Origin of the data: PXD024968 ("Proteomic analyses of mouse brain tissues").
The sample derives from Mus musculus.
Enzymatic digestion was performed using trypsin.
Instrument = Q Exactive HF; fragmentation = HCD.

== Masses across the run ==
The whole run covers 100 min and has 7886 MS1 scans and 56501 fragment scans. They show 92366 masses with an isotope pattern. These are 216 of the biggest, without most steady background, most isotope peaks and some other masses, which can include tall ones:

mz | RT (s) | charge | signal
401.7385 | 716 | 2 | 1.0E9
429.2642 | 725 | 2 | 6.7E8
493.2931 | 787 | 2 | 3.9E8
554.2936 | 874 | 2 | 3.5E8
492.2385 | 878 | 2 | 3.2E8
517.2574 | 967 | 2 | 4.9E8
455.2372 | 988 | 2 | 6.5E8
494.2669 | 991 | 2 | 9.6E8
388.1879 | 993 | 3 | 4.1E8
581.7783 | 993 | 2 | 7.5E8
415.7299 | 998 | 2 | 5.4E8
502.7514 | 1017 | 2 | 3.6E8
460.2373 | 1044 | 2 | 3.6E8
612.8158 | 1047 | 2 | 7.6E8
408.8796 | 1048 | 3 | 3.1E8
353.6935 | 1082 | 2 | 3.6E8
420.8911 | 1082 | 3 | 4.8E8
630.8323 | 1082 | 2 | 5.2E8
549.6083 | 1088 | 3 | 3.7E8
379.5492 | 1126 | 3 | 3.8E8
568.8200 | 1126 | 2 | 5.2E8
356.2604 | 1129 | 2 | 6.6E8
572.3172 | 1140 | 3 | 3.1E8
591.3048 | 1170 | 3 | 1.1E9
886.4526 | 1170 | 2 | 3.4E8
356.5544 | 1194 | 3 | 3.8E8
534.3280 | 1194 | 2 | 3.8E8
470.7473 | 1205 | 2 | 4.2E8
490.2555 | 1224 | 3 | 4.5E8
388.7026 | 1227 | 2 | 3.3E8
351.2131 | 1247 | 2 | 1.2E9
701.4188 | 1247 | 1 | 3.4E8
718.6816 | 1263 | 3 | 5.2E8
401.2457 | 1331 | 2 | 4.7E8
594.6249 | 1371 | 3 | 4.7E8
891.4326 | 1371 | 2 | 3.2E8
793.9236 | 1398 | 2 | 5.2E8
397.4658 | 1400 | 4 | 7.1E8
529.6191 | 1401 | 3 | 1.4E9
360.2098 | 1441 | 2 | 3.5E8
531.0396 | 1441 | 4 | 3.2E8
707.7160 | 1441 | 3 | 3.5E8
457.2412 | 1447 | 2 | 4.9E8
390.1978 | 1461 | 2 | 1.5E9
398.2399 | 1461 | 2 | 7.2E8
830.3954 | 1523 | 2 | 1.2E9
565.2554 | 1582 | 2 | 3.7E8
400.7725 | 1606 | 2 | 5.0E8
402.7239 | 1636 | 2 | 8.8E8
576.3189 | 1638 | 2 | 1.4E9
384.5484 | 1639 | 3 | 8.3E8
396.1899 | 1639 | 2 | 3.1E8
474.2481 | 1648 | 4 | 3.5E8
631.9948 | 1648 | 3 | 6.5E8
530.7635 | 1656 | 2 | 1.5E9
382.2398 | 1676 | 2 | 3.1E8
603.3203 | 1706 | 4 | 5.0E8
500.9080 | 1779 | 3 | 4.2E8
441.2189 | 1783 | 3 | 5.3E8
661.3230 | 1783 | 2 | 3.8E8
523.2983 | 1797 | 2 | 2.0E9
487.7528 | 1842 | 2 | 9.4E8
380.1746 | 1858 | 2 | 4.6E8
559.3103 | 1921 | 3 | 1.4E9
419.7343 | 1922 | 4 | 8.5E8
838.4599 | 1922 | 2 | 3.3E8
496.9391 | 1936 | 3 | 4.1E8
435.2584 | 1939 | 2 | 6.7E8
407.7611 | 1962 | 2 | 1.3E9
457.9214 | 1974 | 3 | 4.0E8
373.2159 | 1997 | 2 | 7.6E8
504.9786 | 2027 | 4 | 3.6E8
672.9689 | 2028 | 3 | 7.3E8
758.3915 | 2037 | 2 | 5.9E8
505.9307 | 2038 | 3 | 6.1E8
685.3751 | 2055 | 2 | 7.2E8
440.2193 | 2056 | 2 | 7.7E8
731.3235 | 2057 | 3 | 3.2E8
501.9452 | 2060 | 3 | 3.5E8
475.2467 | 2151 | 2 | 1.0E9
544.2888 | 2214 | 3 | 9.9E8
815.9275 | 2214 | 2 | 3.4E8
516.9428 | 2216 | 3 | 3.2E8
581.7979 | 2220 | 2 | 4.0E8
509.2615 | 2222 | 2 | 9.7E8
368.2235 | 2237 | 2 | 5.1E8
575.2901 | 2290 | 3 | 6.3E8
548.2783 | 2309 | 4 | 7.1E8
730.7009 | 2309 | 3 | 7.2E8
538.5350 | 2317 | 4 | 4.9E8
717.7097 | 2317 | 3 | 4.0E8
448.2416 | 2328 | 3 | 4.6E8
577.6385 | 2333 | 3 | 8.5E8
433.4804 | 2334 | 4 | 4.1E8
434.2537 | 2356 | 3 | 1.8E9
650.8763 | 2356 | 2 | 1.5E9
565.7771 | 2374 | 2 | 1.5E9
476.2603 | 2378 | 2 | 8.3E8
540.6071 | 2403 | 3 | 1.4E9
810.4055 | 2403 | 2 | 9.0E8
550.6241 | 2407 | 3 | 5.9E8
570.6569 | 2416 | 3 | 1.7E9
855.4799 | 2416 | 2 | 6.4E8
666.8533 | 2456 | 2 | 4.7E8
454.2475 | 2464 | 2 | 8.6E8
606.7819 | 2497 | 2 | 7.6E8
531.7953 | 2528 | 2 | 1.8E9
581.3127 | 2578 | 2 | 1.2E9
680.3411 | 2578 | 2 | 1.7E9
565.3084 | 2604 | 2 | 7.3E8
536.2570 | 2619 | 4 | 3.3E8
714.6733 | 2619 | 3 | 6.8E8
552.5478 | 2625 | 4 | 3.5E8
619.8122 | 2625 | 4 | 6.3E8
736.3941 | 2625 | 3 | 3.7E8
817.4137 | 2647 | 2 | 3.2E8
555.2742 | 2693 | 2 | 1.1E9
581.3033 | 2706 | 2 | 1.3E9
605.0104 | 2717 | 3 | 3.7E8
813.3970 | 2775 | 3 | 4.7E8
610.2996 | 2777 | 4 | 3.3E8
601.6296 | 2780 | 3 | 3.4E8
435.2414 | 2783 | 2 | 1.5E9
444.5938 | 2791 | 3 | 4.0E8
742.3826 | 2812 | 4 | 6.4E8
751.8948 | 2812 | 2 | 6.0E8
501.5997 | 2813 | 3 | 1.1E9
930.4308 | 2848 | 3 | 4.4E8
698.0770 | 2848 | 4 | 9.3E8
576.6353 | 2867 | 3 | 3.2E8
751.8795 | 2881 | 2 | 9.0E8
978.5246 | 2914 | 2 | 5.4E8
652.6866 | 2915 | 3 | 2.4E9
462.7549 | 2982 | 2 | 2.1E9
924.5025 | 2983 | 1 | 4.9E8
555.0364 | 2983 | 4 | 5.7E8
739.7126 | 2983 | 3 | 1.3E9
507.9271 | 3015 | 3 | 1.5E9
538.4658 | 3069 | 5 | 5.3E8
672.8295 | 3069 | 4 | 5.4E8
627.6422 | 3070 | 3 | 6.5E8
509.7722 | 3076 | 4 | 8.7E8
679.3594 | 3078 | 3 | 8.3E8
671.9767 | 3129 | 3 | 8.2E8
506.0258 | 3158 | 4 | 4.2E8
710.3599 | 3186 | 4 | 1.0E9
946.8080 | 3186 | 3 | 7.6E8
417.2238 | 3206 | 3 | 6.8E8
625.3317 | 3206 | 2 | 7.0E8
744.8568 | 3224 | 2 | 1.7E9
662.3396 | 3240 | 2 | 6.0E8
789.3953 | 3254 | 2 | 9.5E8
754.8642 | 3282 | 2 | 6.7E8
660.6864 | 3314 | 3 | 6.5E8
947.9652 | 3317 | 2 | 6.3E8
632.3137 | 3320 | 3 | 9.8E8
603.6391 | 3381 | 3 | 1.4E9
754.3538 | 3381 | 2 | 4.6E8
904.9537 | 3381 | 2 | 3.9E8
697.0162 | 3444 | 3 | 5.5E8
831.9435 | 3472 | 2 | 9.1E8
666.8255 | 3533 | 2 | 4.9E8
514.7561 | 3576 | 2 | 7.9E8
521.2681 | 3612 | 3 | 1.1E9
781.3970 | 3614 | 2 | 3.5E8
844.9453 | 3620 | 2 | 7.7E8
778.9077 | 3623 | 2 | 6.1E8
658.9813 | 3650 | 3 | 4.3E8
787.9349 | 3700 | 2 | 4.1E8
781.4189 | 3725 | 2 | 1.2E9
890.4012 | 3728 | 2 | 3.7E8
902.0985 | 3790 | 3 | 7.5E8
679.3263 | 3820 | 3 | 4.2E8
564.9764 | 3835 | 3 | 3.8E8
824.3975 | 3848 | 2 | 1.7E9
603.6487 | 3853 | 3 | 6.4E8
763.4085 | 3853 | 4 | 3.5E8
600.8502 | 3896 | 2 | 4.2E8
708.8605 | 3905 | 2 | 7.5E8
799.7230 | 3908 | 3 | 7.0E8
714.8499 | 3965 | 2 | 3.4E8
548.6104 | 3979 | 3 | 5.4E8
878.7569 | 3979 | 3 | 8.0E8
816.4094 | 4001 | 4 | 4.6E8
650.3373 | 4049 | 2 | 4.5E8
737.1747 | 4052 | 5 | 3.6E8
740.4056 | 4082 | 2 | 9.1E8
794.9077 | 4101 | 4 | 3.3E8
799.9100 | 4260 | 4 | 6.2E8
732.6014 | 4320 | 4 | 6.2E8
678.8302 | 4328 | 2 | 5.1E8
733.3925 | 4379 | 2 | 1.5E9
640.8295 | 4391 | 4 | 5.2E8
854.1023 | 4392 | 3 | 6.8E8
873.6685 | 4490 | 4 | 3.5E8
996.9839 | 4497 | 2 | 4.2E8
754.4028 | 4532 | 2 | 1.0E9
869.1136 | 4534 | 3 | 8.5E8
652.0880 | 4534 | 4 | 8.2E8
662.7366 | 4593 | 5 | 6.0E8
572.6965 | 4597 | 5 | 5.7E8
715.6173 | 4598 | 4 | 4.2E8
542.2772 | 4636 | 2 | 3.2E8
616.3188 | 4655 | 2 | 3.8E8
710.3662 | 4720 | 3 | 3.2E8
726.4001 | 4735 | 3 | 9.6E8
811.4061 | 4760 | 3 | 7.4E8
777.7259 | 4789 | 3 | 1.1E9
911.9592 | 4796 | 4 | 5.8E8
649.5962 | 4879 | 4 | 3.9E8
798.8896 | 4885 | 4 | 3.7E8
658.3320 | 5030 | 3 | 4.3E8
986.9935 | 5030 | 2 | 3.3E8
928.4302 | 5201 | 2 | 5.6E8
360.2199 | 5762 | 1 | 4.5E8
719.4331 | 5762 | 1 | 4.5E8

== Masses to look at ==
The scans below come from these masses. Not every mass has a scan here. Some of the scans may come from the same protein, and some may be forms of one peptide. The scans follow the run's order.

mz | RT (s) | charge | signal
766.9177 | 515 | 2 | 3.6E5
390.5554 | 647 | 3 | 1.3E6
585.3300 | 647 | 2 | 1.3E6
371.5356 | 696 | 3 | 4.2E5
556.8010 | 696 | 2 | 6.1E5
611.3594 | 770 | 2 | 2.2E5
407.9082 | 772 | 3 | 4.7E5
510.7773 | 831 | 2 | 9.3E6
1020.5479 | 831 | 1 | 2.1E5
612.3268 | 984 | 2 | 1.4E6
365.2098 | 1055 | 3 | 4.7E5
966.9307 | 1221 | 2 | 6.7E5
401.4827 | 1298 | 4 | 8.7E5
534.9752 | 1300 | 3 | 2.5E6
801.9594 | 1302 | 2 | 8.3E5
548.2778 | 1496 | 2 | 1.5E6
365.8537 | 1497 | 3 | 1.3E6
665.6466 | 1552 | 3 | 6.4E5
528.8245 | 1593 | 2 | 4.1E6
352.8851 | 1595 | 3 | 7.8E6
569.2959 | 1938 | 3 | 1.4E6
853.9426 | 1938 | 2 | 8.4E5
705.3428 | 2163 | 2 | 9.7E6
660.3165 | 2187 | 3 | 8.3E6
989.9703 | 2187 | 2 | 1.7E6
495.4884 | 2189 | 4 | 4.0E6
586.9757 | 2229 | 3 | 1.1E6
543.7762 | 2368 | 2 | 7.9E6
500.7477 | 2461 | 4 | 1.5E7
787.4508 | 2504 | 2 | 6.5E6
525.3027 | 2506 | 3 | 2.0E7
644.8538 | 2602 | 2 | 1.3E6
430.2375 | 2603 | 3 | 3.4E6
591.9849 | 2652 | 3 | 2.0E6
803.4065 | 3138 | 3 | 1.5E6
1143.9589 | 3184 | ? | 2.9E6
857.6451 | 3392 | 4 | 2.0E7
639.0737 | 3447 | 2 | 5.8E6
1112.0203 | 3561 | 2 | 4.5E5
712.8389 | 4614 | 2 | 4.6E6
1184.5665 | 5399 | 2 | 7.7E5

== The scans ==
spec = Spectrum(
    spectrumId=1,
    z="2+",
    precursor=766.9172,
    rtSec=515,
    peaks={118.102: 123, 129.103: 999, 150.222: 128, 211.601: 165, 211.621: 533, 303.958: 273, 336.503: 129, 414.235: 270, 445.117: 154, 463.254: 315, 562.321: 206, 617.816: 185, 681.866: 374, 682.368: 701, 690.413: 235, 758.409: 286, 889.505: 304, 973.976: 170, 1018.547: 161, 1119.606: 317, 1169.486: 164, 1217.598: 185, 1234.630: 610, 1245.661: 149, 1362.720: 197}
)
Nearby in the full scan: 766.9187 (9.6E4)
Candidate: AVKDTEAQKVSTQK
Confidence: very high, 99%
Runners-up: none found
Assigned peaks: {"463.254": "y4", "562.321": "y5 +V", "690.413": "y6 +K", "889.505": "y8 +AQ", "1018.547": "y9 +E", "1119.606": "y10 +T", "1234.630": "y11 +D", "617.816": "y11^2", "1362.720": "y12 +K", "681.866": "y12^2", "414.235": "b4", "129.103": "y1-18", "1217.598": "y11-17", "758.409": "parent-17^2"}

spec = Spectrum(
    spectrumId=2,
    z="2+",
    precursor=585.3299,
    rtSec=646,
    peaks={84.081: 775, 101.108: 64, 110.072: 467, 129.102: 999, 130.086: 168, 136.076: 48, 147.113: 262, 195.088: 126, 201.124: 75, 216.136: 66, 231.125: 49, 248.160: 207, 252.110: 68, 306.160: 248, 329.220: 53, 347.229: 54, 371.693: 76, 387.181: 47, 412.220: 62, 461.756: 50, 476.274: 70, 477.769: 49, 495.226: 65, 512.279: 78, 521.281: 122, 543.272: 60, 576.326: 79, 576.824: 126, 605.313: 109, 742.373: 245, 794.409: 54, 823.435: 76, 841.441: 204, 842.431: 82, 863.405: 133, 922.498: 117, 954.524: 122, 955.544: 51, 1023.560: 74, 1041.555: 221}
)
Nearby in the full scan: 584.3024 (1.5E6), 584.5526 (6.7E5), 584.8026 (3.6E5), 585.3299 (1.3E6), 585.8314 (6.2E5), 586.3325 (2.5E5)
Candidate: KSIVHEEVTK
Confidence: very high, 99%
Runners-up: none found
Assigned peaks: {"147.113": "y1 +K", "248.160": "y2 +T", "347.229": "y3 +V", "476.274": "y4 +E", "605.313": "y5 +E", "742.373": "y6 +H", "371.693": "y6^2", "841.441": "y7 +V", "954.524": "y8 +I", "477.769": "y8^2", "1041.555": "y9 +S", "521.281": "y9^2", "216.136": "b2 +KS", "329.220": "b3 +I", "823.435": "b7", "412.220": "b7^2", "922.498": "b8 +V", "461.756": "b8^2", "1023.560": "b9 +T", "512.279": "b9^2", "129.102": "y1-18", "130.086": "y1-17", "101.108": "a1", "576.326": "parent-18^2", "576.824": "parent-17^2", "201.124": "internal SI", "84.081": "imm. K-17", "110.072": "imm. H"}

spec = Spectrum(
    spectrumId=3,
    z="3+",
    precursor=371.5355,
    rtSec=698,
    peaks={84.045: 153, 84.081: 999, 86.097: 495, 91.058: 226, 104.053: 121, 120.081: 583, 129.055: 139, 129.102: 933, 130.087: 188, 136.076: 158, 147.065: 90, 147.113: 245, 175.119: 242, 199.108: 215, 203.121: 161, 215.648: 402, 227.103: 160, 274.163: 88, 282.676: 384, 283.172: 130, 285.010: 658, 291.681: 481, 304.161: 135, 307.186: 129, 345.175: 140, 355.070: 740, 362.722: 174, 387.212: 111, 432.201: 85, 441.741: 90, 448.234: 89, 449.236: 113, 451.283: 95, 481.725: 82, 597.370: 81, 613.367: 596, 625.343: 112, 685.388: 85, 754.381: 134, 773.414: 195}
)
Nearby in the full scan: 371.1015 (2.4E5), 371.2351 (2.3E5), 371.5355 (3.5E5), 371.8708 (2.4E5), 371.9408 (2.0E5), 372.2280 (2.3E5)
Candidate: MVKEALHER
Confidence: high, 90%
Runners-up: none found
Assigned peaks: {"175.119": "y1 +R", "304.161": "y2 +E", "625.343": "y5 +ALH", "754.381": "y6 +E", "441.741": "y7^2 +K", "203.121": "a2", "84.045": "imm. E-18", "84.081": "imm. K-17", "86.097": "imm. L/I", "104.053": "imm. M"}

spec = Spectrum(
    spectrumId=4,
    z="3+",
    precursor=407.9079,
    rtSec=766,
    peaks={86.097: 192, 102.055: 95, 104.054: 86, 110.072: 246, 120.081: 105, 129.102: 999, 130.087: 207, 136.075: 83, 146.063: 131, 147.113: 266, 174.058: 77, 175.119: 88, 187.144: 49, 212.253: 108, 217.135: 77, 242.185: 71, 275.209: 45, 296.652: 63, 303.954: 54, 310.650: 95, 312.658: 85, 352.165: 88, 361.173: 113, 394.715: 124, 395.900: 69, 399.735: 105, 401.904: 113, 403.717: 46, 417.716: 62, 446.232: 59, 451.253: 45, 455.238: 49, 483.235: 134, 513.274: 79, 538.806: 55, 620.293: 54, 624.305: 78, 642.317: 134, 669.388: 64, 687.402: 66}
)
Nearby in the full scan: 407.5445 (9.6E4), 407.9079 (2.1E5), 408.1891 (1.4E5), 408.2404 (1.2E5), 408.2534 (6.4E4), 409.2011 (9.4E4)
Candidate: RYYHTLIKK
Confidence: very high, 99%
Runners-up: none found
Assigned peaks: {"147.113": "y1 +K", "275.209": "y2 +K", "483.235": "b3 +RYY", "620.293": "b4 +H", "310.650": "b4^2", "361.173": "b5^2 +T", "417.716": "b6^2 +L", "129.102": "y1-18", "130.087": "y1-17", "352.165": "b5-18^2", "455.238": "a3", "401.904": "parent-18^3", "86.097": "imm. L/I", "110.072": "imm. H", "136.075": "imm. Y"}

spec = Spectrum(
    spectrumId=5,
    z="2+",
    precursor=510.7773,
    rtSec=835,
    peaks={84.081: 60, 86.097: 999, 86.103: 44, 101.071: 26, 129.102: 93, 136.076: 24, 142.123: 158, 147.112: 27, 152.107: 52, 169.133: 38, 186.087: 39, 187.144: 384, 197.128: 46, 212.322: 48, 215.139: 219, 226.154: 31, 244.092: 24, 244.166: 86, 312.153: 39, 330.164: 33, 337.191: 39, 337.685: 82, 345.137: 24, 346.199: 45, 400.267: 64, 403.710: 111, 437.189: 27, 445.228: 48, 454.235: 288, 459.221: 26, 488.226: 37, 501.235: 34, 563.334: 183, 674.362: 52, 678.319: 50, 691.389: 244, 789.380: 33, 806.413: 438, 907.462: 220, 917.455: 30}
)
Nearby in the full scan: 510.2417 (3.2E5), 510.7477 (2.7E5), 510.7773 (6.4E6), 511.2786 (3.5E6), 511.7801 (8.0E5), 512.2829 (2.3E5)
Candidate: ITDQYRPK
Confidence: very high, 99%
Runners-up: none found
Assigned peaks: {"147.112": "y1 +K", "244.166": "y2 +P", "400.267": "y3 +R", "563.334": "y4 +Y", "691.389": "y5 +Q", "346.199": "y5^2", "806.413": "y6 +D", "403.710": "y6^2", "907.462": "y7 +T", "454.235": "y7^2", "215.139": "b2 +IT", "330.164": "b3 +D", "129.102": "y1-18", "226.154": "y2-18", "674.362": "y5-17", "337.685": "y5-17^2", "789.380": "y6-17", "445.228": "y7-18^2", "197.128": "b2-18", "312.153": "b3-18", "187.144": "a2", "244.092": "internal DQ", "84.081": "imm. K-17", "86.097": "imm. L/I", "101.071": "imm. Q", "136.076": "imm. Y"}

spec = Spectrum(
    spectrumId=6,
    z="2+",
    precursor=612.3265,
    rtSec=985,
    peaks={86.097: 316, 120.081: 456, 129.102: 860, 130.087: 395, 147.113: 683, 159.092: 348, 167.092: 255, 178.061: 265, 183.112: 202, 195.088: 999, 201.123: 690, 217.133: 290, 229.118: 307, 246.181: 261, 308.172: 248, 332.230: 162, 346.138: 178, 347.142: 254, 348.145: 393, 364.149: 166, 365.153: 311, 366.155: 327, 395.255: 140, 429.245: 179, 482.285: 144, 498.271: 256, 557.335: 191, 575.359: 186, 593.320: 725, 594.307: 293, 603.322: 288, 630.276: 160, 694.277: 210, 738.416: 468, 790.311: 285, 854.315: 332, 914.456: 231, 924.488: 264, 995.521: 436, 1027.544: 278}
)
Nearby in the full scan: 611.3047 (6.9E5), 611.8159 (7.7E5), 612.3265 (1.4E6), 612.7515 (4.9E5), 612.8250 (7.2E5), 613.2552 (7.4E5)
Candidate: EVAWYKDGKK
Confidence: very high, 99%
Runners-up: none found
Assigned peaks: {"147.113": "y1 +K", "332.230": "y3 +GK", "575.359": "y5 +KD", "738.416": "y6 +Y", "924.488": "y7 +W", "995.521": "y8 +A", "498.271": "y8^2", "229.118": "b2 +EV", "129.102": "y1-18", "130.087": "y1-17", "429.245": "y4-18", "557.335": "y5-18", "201.123": "a2", "603.322": "parent-18^2", "159.092": "imm. W"}

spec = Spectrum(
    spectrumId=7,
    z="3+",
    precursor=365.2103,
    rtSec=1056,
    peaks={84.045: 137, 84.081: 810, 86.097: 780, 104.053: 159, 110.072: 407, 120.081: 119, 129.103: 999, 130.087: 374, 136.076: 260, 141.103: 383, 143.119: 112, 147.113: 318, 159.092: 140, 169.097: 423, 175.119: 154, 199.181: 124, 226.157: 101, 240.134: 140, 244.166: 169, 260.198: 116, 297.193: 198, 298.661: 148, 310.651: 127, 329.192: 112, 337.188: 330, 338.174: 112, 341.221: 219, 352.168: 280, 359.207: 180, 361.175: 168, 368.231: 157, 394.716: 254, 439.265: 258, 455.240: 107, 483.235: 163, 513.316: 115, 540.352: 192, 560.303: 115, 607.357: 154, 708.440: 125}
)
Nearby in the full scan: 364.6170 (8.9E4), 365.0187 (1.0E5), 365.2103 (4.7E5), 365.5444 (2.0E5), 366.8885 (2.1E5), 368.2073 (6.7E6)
Relative to scan 4, this peptide measures about 128.09 Da lighter. The peaks in common include scan 4's b3, b4^2, b5^2 and y1.
Candidate: RYYHTLIK
Confidence: very high, 99%
Runners-up: none found
Assigned peaks: {"147.113": "y1 +K", "260.198": "y2 +I", "483.235": "b3 +RYY", "310.651": "b4^2 +H", "361.175": "b5^2 +T", "129.103": "y1-18", "130.087": "y1-17", "297.193": "y5-18^2", "352.168": "b5-18^2", "455.240": "a3", "359.207": "parent-18^3", "84.081": "imm. K-17", "86.097": "imm. L/I", "110.072": "imm. H", "136.076": "imm. Y"}

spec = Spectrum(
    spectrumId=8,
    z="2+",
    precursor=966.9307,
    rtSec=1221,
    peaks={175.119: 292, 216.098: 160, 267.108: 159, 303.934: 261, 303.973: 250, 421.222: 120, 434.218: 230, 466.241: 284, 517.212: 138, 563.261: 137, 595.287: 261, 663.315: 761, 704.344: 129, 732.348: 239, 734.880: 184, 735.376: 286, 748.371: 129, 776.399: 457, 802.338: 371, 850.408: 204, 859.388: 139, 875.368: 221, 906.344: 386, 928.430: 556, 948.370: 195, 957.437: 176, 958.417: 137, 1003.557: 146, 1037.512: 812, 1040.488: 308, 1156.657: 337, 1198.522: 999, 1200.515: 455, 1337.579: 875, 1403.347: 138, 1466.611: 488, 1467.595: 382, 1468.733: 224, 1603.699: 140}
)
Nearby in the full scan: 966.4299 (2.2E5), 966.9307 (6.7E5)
Candidate: TNIHEHC[+57.0215]QSYVEMQR at M+1
Confidence: very high, 99%
Runners-up: none found
Assigned peaks: {"175.119": "y1 +R", "434.218": "y3 +MQ", "563.261": "y4 +E", "1040.488": "y8", "1200.515": "y9 +C[+57.0215]", "1337.579": "y10 +H", "1466.611": "y11 +E", "1603.699": "y12 +H", "802.338": "y12^2", "216.098": "b2 +TN", "466.241": "b4 +IH", "595.287": "b5 +E", "732.348": "b6 +H", "704.344": "a6", "957.437": "parent-18^2"}

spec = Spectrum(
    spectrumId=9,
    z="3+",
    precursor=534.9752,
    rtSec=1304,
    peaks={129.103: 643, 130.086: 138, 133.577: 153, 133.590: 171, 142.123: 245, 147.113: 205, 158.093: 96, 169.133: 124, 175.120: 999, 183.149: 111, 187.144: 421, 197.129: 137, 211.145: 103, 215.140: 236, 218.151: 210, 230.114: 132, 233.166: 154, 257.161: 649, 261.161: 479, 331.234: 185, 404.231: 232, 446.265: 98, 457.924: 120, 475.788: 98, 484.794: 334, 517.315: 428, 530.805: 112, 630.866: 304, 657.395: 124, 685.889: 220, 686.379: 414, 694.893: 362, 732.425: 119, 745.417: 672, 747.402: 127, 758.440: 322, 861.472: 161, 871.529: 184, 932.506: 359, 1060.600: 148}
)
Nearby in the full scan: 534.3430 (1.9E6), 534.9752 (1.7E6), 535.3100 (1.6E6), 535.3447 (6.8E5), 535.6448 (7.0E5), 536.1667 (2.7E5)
Candidate: ITQSLKAEASKDIAK
Confidence: very high, 99%
Runners-up: none found
Assigned peaks: {"147.113": "y1 +K", "218.151": "y2 +A", "331.234": "y3 +I", "446.265": "y4 +D", "732.425": "y7 +ASK", "861.472": "y8 +E", "932.506": "y9 +A", "1060.600": "y10 +K", "530.805": "y10^2", "630.866": "y12^2 +SL", "694.893": "y13^2 +Q", "745.417": "y14^2 +T", "215.140": "b2 +IT", "129.103": "y1-18", "130.086": "y1-17", "685.889": "y13-18^2", "686.379": "y13-17^2", "197.129": "b2-18", "187.144": "a2", "230.114": "internal TQ"}

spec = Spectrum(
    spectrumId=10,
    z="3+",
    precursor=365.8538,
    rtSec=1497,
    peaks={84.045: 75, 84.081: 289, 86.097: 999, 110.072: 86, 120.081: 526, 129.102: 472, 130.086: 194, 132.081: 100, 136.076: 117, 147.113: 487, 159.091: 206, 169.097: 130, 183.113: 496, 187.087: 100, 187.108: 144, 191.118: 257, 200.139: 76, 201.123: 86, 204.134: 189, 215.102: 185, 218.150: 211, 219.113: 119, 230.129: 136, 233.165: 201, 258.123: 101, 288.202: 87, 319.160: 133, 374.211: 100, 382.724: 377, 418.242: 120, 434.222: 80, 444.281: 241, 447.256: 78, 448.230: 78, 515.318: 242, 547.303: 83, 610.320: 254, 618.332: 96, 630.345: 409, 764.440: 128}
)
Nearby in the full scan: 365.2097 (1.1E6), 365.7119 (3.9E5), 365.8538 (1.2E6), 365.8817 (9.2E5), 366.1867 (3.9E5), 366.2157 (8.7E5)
Compared with scan 6, the neutral mass is about 128.10 Da lighter. The peaks in common include that scan's y1. Shifted by that mass, divided by the ion's charge: scan 6's y3 to 204.134 (y2 here), y5 to 447.256 (y4 here), y6 to 610.320 (y5 here), y8^2 to 434.222 (y7^2 here).
Candidate: EVAWYKDGK
Confidence: very high, 99%
Runners-up: none found
Assigned peaks: {"147.113": "y1 +K", "204.134": "y2 +G", "319.160": "y3 +D", "447.256": "y4 +K", "610.320": "y5 +Y", "434.222": "y7^2 +AW", "129.102": "y1-18", "130.086": "y1-17", "187.108": "y2-17", "201.123": "a2", "84.045": "imm. E-18", "84.081": "imm. K-17", "136.076": "imm. Y", "159.091": "imm. W"}

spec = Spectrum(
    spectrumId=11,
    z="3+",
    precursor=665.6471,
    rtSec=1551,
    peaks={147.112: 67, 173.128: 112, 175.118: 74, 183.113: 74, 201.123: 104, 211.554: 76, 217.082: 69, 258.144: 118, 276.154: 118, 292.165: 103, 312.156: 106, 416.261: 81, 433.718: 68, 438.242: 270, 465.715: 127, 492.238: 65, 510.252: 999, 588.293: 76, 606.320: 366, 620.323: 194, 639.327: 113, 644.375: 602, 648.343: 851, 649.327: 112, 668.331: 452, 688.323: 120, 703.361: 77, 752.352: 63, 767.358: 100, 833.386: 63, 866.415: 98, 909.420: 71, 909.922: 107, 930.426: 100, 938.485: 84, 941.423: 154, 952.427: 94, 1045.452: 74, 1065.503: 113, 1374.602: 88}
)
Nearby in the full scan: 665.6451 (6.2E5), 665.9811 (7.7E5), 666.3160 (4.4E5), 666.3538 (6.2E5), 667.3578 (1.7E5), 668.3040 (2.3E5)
Candidate: LSEYKSELDYM[+15.9949]SKEEK
Confidence: very high, 99%
Runners-up: none found
Assigned peaks: {"147.112": "y1 +K", "276.154": "y2 +E", "620.323": "y5 +SKE", "767.358": "y6 +M[+15.9949]", "930.426": "y7 +Y", "465.715": "y7^2", "1045.452": "y8 +D", "1374.602": "y11 +SEL", "833.386": "y13^2 +YK", "941.423": "y15^2 +SE", "201.123": "b2 +LS", "1065.503": "b9", "258.144": "y2-18", "703.361": "y6-64", "433.718": "y7-64^2", "909.420": "y15-64^2", "183.113": "b2-18", "312.156": "b3-18", "173.128": "a2", "909.922": "y15-64^2 M+1"}

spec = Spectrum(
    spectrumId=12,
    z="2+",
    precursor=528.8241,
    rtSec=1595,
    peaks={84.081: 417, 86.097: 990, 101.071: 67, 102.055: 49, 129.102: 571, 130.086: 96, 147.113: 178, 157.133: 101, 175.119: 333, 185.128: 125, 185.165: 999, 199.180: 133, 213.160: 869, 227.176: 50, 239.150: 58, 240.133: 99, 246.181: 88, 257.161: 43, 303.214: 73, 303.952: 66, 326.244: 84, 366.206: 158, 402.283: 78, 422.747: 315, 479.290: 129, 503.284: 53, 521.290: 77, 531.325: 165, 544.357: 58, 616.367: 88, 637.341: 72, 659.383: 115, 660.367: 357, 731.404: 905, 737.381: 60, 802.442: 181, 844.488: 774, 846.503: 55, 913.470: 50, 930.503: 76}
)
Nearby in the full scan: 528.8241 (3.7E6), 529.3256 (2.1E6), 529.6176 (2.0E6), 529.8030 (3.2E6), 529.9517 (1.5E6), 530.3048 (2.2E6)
Candidate: VLIAEEVKR
Confidence: very high, 99%
Runners-up: none found
Assigned peaks: {"175.119": "y1 +R", "303.214": "y2 +K", "402.283": "y3 +V", "531.325": "y4 +E", "660.367": "y5 +E", "731.404": "y6 +A", "366.206": "y6^2", "844.488": "y7 +I", "422.747": "y7^2", "479.290": "y8^2 +L", "213.160": "b2 +VL", "326.244": "b3 +I", "257.161": "y4-18^2", "185.165": "a2", "157.133": "internal IA-28", "185.128": "internal IA", "199.180": "internal LI-28", "227.176": "internal LI", "84.081": "imm. K-17", "86.097": "imm. L/I", "102.055": "imm. E"}
Apparently also in the isolation window: KQWLQEVK (2+, m/z 529.80): y1 147.113, y2 246.181, y4 503.284, y5 616.367, y6 802.442, y7 930.503

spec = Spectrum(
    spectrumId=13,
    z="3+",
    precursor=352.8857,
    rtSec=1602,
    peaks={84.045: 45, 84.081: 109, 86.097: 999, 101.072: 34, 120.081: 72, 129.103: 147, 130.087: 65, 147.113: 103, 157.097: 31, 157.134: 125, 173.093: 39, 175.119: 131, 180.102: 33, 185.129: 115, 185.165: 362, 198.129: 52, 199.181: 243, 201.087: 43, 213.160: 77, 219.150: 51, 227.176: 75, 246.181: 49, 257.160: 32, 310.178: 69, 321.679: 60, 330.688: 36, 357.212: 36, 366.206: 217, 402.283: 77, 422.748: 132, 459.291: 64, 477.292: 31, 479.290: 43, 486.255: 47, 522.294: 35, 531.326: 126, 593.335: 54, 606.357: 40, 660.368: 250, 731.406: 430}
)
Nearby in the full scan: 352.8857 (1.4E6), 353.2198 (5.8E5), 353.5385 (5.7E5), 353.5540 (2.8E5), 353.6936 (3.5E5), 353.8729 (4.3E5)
Same neutral mass as scan 12, in a different charge state and at about the same time. Shared peaks include scan 12's y1, y3, y4, y5, y6, y6^2, y7^2 and y8^2.
Candidate: VLIAEEVKR
Confidence: very high, 99%
Runners-up: none found
Assigned peaks: {"175.119": "y1 +R", "402.283": "y3 +VK", "531.326": "y4 +E", "660.368": "y5 +E", "330.688": "y5^2", "731.406": "y6 +A", "366.206": "y6^2", "422.748": "y7^2 +I", "479.290": "y8^2 +L", "213.160": "b2 +VL", "257.160": "y4-18^2", "321.679": "y5-18^2", "185.165": "a2", "157.134": "internal IA-28", "173.093": "internal AE-28", "185.129": "internal IA", "199.181": "internal LI-28", "201.087": "internal AE", "227.176": "internal LI", "357.212": "internal EVK", "486.255": "internal EEVK", "84.045": "imm. E-18", "84.081": "imm. K-17", "86.097": "imm. L/I"}

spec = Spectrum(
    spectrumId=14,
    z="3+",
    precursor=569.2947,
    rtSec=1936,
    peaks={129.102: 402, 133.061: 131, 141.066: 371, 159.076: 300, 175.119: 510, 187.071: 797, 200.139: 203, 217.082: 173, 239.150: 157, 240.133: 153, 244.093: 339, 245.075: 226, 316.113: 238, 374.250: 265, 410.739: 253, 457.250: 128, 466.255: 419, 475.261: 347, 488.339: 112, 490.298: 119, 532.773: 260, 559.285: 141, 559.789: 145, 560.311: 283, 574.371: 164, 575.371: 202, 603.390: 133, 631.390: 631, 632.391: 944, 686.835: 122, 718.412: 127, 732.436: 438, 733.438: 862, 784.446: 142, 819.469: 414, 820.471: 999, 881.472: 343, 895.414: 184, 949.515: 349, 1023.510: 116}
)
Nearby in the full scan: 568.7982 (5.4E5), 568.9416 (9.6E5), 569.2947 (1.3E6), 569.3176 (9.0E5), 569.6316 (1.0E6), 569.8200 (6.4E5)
Candidate: DQIVVQKGDEAGGYVK
Confidence: low, 60%
Runners-up: GTGTDEDALIEILTTR at M+1 [very low, 10%]
Assigned peaks for the first candidate: {"895.414": "y9", "1023.510": "y10 +K", "244.093": "b2 +DQ", "129.102": "y1-18"}

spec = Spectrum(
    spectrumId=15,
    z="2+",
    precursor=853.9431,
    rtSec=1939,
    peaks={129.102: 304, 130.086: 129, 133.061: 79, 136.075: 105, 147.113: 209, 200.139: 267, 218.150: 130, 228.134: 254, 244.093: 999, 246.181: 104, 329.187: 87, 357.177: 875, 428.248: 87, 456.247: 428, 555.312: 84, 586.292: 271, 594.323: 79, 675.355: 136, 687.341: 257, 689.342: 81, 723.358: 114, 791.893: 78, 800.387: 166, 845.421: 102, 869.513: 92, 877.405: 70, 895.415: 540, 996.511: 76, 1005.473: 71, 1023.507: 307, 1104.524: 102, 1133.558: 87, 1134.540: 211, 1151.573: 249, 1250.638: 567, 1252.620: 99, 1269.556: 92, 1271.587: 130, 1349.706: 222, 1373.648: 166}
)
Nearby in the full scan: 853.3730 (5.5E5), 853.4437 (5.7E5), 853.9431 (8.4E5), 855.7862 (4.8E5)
Candidate: DQIVVQKGDEAGGYVK at M+1
Confidence: very high, 99%
Runners-up: none found
Assigned peaks: {"147.113": "y1 +K", "246.181": "y2 +V", "594.323": "y6", "895.415": "y9 +GDE", "1023.507": "y10 +K", "1151.573": "y11 +Q", "1250.638": "y12 +V", "1349.706": "y13 +V", "675.355": "y13^2", "244.093": "b2 +DQ", "357.177": "b3 +I", "456.247": "b4 +V", "555.312": "b5 +V", "129.102": "y1-18", "130.086": "y1-17", "877.405": "y9-18", "1133.558": "y11-18", "1134.540": "y11-17", "428.248": "a4", "200.139": "internal VQ-28", "228.134": "internal VQ", "136.075": "imm. Y"}

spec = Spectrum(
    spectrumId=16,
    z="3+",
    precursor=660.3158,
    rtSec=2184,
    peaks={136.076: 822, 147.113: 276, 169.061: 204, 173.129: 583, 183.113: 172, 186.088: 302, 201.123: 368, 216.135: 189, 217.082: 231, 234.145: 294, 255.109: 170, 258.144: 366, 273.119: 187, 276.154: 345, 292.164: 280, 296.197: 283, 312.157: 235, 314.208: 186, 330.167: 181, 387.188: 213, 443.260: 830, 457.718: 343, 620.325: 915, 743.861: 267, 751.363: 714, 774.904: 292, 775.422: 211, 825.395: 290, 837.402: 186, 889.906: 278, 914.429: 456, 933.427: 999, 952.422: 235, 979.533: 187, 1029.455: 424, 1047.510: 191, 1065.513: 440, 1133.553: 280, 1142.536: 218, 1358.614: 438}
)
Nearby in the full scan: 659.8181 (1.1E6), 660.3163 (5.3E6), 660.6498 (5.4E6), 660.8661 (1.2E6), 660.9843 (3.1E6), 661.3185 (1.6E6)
Relative to scan 11, the neutral mass is about 15.99 Da lighter. Recurring here: scan 11's b2, b9, y1, y2 and y5. Shifted by that mass, divided by the ion's charge: scan 11's y6 to 751.363, y7 to 914.429, y7^2 to 457.718, y8 to 1029.455, y11 to 1358.614.
Candidate: LSEYKSELDYMSKEEK
Confidence: very high, 99%
Runners-up: none found
Assigned peaks: {"147.113": "y1 +K", "276.154": "y2 +E", "620.325": "y5 +SKE", "751.363": "y6 +M", "914.429": "y7 +Y", "457.718": "y7^2", "1029.455": "y8 +D", "1142.536": "y9 +L", "1358.614": "y11 +SE", "743.861": "y12^2 +K", "825.395": "y13^2 +Y", "889.906": "y14^2 +E", "933.427": "y15^2 +S", "201.123": "b2 +LS", "330.167": "b3 +E", "837.402": "b7", "1065.513": "b9 +LD", "258.144": "y2-18", "387.188": "y3-18", "183.113": "b2-18", "312.157": "b3-18", "1047.510": "b9-18", "173.129": "a2", "216.135": "internal KS", "217.082": "internal SE", "292.164": "internal YK", "136.076": "imm. Y"}

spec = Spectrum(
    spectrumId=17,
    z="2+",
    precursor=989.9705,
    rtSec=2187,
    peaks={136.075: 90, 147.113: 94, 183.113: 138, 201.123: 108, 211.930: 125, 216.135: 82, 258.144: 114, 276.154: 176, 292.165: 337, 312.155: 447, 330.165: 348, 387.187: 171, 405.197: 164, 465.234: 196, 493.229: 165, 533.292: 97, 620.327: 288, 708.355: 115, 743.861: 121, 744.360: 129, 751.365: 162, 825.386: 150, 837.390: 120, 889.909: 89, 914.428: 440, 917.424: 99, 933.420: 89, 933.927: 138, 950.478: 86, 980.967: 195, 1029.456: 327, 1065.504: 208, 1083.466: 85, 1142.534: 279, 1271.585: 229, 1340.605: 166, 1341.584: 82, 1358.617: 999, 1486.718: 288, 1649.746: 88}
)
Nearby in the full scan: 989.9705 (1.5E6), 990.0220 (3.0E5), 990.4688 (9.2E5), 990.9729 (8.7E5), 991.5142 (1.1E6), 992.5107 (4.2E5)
Same neutral mass as scan 16, at another charge and at about the same time. Shared peaks include scan 16's y7, y8, y9, y11, y12^2, y13^2, y14^2 and y15^2.
Candidate: LSEYKSELDYMSKEEK
Confidence: very high, 99%
Runners-up: none found
Assigned peaks: {"147.113": "y1 +K", "276.154": "y2 +E", "405.197": "y3 +E", "533.292": "y4 +K", "620.327": "y5 +S", "751.365": "y6 +M", "914.428": "y7 +Y", "1029.456": "y8 +D", "1142.534": "y9 +L", "1271.585": "y10 +E", "1358.617": "y11 +S", "1486.718": "y12 +K", "743.861": "y12^2", "1649.746": "y13 +Y", "825.386": "y13^2", "889.909": "y14^2 +E", "933.420": "y15^2 +S", "201.123": "b2 +LS", "330.165": "b3 +E", "493.229": "b4 +Y", "708.355": "b6 +KS", "837.390": "b7 +E", "950.478": "b8 +L", "1065.504": "b9 +D", "258.144": "y2-18", "387.187": "y3-18", "1340.605": "y11-18", "183.113": "b2-18", "312.155": "b3-18", "1341.584": "b11-18", "465.234": "a4", "980.967": "parent-18^2", "216.135": "internal KS", "292.165": "internal YK", "136.075": "imm. Y", "744.360": "y12^2 M+1", "933.927": "y15^2 M+1"}

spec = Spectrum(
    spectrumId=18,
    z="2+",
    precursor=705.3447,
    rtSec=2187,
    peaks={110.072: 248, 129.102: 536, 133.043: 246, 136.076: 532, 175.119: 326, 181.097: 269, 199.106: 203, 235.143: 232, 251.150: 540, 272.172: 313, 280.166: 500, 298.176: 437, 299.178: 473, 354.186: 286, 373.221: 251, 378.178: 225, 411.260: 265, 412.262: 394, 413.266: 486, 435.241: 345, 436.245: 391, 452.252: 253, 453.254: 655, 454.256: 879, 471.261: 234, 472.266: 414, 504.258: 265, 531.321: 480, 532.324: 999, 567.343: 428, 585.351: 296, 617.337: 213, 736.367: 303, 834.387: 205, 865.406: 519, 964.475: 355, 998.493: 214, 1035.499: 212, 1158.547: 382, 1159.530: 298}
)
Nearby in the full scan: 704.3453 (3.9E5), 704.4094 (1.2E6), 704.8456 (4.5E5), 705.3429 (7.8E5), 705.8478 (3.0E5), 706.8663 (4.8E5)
Candidate: LTC[+57.0215]AVESSALC[+57.0215]AK
Confidence: high, 90%
Runners-up: none found
Assigned peaks: {"378.178": "y3 +C[+57.0215]AK", "736.367": "y7", "865.406": "y8 +E", "964.475": "y9 +V", "1035.499": "y10 +A", "129.102": "y1-18", "133.043": "imm. C(cam)"}

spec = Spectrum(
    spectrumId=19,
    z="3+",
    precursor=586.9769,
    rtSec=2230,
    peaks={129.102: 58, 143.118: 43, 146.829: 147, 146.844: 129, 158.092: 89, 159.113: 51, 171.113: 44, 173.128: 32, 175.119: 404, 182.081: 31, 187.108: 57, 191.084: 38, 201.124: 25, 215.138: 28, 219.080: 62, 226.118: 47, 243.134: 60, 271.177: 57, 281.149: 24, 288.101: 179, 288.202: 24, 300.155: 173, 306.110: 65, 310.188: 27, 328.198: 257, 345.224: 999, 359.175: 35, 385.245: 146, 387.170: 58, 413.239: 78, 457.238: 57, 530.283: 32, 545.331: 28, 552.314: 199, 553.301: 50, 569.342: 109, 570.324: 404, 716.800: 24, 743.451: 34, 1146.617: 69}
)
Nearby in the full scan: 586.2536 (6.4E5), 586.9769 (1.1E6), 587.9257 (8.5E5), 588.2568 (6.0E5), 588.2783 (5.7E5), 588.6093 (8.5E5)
Candidate: VTGEPQPTITWTKDGK at M+1
Confidence: low, 50%
Runners-up: none found
Assigned peaks: {"1146.617": "y10", "201.124": "b2 +VT", "129.102": "y1-18", "187.108": "y2-17", "530.283": "y5-18", "359.175": "y6-17^2", "173.128": "a2"}

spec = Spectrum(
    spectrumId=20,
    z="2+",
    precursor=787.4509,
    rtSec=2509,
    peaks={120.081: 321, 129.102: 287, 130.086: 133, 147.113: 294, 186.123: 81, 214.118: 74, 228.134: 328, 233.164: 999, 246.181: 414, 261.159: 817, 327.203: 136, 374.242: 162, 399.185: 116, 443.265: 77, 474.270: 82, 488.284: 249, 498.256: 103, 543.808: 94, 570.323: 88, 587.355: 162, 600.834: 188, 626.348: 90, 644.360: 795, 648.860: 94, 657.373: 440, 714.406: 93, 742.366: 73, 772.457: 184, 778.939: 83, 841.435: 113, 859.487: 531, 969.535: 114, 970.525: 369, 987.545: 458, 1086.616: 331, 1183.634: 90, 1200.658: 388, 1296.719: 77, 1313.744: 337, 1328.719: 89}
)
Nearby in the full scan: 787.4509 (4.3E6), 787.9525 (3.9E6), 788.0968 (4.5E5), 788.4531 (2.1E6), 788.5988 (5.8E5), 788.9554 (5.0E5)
Candidate: FILNVQSKPTAEVK
Confidence: very high, 99%
Runners-up: none found
Assigned peaks: {"147.113": "y1 +K", "246.181": "y2 +V", "644.360": "y6", "772.457": "y7 +K", "859.487": "y8 +S", "987.545": "y9 +Q", "1086.616": "y10 +V", "543.808": "y10^2", "1200.658": "y11 +N", "600.834": "y11^2", "1313.744": "y12 +L", "657.373": "y12^2", "261.159": "b2 +FI", "374.242": "b3 +L", "488.284": "b4 +N", "587.355": "b5 +V", "1328.719": "b12", "129.102": "y1-18", "130.086": "y1-17", "626.348": "y6-18", "969.535": "y9-18", "970.525": "y9-17", "1183.634": "y11-17", "1296.719": "y12-17", "648.860": "y12-17^2", "570.323": "b5-17", "233.164": "a2", "778.939": "parent-17^2", "186.123": "internal NV-28", "214.118": "internal NV", "228.134": "internal LN", "327.203": "internal LNV", "399.185": "internal PTAE", "498.256": "internal PTAEV", "120.081": "imm. F"}

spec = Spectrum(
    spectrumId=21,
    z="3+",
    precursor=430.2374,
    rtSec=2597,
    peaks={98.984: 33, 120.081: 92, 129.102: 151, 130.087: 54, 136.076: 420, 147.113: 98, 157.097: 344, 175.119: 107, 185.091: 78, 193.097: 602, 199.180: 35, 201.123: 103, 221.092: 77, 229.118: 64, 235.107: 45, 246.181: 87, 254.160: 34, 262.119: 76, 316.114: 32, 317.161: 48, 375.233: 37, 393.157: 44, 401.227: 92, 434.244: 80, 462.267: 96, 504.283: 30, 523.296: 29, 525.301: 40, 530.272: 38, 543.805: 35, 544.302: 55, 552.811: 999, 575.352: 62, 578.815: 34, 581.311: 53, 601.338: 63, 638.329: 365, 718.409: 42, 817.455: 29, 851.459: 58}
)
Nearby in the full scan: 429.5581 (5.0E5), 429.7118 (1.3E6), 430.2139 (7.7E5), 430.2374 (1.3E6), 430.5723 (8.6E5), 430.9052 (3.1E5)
Candidate: SPPRFELSSLR
Confidence: very high, 99%
Runners-up: none found
Assigned peaks: {"175.119": "y1 +R", "375.233": "y3 +SL", "462.267": "y4 +S", "575.352": "y5 +L", "851.459": "y7 +FE", "504.283": "y8^2 +R", "552.811": "y9^2 +P", "601.338": "y10^2 +P", "401.227": "y10^3", "185.091": "b2 +SP", "543.805": "y9-18^2", "544.302": "y9-17^2", "157.097": "a2", "201.123": "internal LS", "254.160": "internal PR", "530.272": "internal PRFE", "120.081": "imm. F"}

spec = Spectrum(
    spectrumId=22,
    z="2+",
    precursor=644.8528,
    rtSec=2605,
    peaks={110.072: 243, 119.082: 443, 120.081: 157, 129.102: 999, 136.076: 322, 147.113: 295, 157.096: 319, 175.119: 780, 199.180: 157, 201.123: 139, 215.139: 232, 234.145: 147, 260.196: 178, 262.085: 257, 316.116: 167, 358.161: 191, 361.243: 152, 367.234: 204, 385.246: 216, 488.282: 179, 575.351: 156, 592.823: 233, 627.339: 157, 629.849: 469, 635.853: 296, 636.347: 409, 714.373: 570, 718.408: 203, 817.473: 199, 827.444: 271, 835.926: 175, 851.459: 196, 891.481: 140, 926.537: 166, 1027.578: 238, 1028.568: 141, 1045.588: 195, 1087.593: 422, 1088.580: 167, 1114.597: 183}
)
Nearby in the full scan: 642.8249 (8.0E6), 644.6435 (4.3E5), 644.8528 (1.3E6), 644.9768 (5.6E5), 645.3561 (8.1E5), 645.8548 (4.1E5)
The same neutral mass as scan 21, in a different charge state and at about the same time. The peaks in common include scan 21's y1, y5 and y7.
Candidate: SPPRFELSSLR
Confidence: high, 90%
Runners-up: none found
Assigned peaks: {"175.119": "y1 +R", "575.351": "y5", "851.459": "y7 +FE", "827.444": "b7", "1114.597": "b10 +SSL", "1087.593": "y9-17", "592.823": "y10-17^2", "157.096": "a2", "635.853": "parent-18^2", "636.347": "parent-17^2", "120.081": "imm. F"}

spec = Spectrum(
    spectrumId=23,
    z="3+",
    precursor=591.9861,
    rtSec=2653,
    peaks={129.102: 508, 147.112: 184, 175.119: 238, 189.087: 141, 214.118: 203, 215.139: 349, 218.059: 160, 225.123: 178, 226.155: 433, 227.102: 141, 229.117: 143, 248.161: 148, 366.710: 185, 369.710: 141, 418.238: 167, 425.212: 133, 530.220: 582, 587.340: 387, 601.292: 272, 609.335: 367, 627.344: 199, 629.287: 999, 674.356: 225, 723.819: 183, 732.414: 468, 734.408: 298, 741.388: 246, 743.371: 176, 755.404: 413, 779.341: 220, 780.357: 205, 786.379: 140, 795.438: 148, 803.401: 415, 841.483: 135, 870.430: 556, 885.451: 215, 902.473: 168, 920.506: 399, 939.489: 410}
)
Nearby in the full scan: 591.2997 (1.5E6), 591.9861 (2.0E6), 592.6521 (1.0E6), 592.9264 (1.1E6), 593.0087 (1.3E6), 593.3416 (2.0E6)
Candidate: RDEEVPKSVFPELTK
Confidence: very high, 99%
Runners-up: none found
Assigned peaks: {"147.112": "y1 +K", "248.161": "y2 +T", "587.340": "y5 +PEL", "734.408": "y6 +F", "920.506": "y8 +SV", "530.220": "b4", "629.287": "b5 +V", "129.102": "y1-18", "601.292": "a5"}
Apparently also in the isolation window: VRELENEVENEQKR (3+, m/z 591.30): y1 175.119, b5 627.344, y5 674.356, b6 741.388, y6 803.401, b7 870.430, y7 902.473

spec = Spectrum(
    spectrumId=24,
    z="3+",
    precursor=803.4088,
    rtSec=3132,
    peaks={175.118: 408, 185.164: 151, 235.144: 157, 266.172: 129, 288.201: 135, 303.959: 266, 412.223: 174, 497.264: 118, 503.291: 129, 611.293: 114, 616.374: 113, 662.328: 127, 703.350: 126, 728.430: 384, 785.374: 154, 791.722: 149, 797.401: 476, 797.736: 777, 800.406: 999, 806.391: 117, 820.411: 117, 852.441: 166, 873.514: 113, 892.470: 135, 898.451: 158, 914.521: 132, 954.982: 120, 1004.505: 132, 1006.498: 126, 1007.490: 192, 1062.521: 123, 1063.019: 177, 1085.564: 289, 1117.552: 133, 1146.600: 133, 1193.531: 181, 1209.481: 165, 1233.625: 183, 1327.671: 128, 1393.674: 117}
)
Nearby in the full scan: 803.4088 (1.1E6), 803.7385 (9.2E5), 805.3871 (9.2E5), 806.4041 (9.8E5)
Candidate: QRQVTEITEIEEEYEISRR
Confidence: high, 90%
Runners-up: none found
Assigned peaks: {"175.118": "y1 +R", "266.172": "y4^2 +ISR", "412.223": "y6^2 +YE", "662.328": "y10^2", "898.451": "y14^2", "1062.521": "y17^2 +QVT", "1085.564": "b9", "1327.671": "b11 +IE", "1117.552": "b18^2", "1193.531": "y9-17", "797.401": "parent-18^3", "797.736": "parent-17^3", "1063.019": "y17^2 M+1"}

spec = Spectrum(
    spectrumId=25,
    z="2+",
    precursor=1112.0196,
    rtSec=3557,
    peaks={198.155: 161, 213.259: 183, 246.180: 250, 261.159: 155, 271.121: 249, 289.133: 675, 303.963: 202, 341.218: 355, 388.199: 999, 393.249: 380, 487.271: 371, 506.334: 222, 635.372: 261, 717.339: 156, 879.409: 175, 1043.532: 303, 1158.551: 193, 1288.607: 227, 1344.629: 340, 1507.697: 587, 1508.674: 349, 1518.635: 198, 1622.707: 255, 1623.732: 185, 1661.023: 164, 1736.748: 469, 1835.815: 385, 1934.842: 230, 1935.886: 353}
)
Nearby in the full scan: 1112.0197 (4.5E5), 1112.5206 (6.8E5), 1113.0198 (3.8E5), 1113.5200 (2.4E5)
Candidate: C[+57.0215]KVVNDYGEDSSYAELFVK
Confidence: very high, 99%
Runners-up: none found
Assigned peaks: {"246.180": "y2 +VK", "393.249": "y3 +F", "506.334": "y4 +L", "635.372": "y5 +E", "1043.532": "y9", "1158.551": "y10 +D", "1344.629": "y12 +GE", "1507.697": "y13 +Y", "1622.707": "y14 +D", "1736.748": "y15 +N", "1835.815": "y16 +V", "289.133": "b2 +C[+57.0215]K", "388.199": "b3 +V", "487.271": "b4 +V", "879.409": "b7 +NDY", "271.121": "b2-18", "261.159": "internal LF"}

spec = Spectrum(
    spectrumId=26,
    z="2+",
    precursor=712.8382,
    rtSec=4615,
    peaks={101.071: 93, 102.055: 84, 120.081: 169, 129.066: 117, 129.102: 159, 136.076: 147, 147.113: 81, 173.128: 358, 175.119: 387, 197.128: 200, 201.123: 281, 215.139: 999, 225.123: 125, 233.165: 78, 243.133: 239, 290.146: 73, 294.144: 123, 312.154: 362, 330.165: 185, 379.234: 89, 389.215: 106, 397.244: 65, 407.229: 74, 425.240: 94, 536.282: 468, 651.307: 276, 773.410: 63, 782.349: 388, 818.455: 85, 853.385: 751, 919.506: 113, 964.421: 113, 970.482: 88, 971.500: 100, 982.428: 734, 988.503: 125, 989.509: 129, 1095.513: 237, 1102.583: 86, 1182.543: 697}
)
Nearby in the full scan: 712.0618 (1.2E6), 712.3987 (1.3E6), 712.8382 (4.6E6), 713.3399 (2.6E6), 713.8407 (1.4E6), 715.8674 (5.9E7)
Candidate: EISLEAMDFVDR
Confidence: very high, 99%
Runners-up: none found
Assigned peaks: {"175.119": "y1 +R", "290.146": "y2 +D", "389.215": "y3 +V", "536.282": "y4 +F", "651.307": "y5 +D", "782.349": "y6 +M", "853.385": "y7 +A", "982.428": "y8 +E", "1095.513": "y9 +L", "1182.543": "y10 +S", "243.133": "b2 +EI", "330.165": "b3 +S", "964.421": "y8-18", "225.123": "b2-18", "312.154": "b3-18", "425.240": "b4-18", "102.055": "a1", "215.139": "a2", "173.128": "internal IS-28", "201.123": "internal IS", "120.081": "imm. F"}
Apparently also in the isolation window: STTLRVDQSILTGESVSVIK (3+, m/z 711.73): y1 147.113, b7 773.410, y8 818.455, y9 919.506, b9 988.503

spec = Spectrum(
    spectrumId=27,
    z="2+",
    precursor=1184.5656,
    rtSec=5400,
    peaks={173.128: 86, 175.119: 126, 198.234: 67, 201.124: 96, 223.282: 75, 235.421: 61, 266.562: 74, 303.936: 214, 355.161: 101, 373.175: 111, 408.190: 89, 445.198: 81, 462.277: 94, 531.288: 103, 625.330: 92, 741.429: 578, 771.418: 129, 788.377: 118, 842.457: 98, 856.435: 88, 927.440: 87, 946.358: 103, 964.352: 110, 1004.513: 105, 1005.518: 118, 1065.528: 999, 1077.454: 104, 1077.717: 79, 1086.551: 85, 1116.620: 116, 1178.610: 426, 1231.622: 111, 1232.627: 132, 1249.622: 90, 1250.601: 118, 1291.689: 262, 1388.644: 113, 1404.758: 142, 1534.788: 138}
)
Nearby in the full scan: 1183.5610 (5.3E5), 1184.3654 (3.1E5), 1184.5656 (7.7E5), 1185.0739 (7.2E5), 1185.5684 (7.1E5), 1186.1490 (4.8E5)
Candidate: SLGDMSDEELLLPIDDYLAMK
Confidence: high, 90%
Runners-up: none found
Assigned peaks: {"462.277": "y4", "625.330": "y5 +Y", "1065.528": "y9", "1178.610": "y10 +L", "1291.689": "y11 +L", "1404.758": "y12 +L", "201.124": "b2 +SL", "373.175": "b4 +GD", "964.352": "b9", "1077.454": "b10 +L", "355.161": "b4-18", "946.358": "b9-18", "173.128": "a2"}

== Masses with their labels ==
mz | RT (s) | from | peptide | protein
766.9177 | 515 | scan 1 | AVKDTEAQKVSTQK | Ttn
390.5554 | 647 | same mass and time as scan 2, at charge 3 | KSIVHEEVTK | Ttn
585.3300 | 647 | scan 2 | KSIVHEEVTK | Ttn
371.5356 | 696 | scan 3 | MVKEALHER | Gpd2
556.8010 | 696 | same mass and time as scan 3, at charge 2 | MVKEALHER | Gpd2
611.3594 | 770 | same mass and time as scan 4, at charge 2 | RYYHTLIKK | Ttn
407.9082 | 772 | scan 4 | RYYHTLIKK | Ttn
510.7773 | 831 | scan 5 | ITDQYRPK | Ttn
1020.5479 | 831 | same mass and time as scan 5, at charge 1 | ITDQYRPK | Ttn
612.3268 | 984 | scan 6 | EVAWYKDGKK | Ttn
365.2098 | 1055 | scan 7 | RYYHTLIK | Ttn
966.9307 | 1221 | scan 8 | TNIHEHC[+57.0215]QSYVEMQR at M+1 | Stac3
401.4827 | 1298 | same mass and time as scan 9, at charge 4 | ITQSLKAEASKDIAK | Ttn
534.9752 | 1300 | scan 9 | ITQSLKAEASKDIAK | Ttn
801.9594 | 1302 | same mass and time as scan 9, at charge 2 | ITQSLKAEASKDIAK | Ttn
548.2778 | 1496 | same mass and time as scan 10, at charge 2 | EVAWYKDGK | Ttn
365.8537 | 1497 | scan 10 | EVAWYKDGK | Ttn
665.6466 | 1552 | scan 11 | LSEYKSELDYM[+15.9949]SKEEK | Ttn
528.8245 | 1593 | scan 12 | VLIAEEVKR | Ttn
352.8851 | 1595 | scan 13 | VLIAEEVKR | Ttn
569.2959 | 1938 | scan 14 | DQIVVQKGDEAGGYVK (uncertain) | Stac3, if the peptide is right
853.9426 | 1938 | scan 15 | DQIVVQKGDEAGGYVK at M+1 | Stac3
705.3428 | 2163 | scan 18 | LTC[+57.0215]AVESSALC[+57.0215]AK | Ttn
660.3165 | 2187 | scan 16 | LSEYKSELDYMSKEEK | Ttn
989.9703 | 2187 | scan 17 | LSEYKSELDYMSKEEK | Ttn
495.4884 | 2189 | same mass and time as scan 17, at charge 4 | LSEYKSELDYMSKEEK | Ttn
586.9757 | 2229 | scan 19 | VTGEPQPTITWTKDGK at M+1 (only a guess) | Ttn, if the peptide is right
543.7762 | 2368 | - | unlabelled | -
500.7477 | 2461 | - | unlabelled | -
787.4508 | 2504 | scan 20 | FILNVQSKPTAEVK | Ttn
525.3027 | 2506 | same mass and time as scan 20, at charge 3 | FILNVQSKPTAEVK | Ttn
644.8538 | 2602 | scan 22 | SPPRFELSSLR | Ttn
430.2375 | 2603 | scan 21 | SPPRFELSSLR | Ttn
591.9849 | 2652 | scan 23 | RDEEVPKSVFPELTK | Ttn
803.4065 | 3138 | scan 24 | QRQVTEITEIEEEYEISRR | Ttn
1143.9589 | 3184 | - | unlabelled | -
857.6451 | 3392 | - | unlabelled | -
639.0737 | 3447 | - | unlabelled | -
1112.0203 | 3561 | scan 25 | C[+57.0215]KVVNDYGEDSSYAELFVK | Ttn
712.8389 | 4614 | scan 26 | EISLEAMDFVDR | Ttn
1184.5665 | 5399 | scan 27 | SLGDMSDEELLLPIDDYLAMK | Ttn

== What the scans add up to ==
- Scans 1, 2, 4, 5, 6, 7, 9, 10, 11, 12, 13, 16, 17, 18, 20, 21, 22, 23, 24, 25, 26 and 27: 18 peptides of Titin (Ttn, A2ASS6). These scans cover residues 33262-33273, 33313-33321, 33430-33448, 33831-33838, 33875-33895, 33920-33930, 34004-34019, 34027-34045, 34182-34195, 34265-34279, 34509-34546, 34732-34745, 34791-34799 and 34807-34816 of its 35213 residues. Scan 19 may belong here too.
- Scans 8 and 15: 2 peptides of SH3 and cysteine-rich domain-containing protein 3 (Stac3, Q8BZ71). These scans cover residues 124-138 and 327-342 of its 360 residues. Scan 14 may belong here too.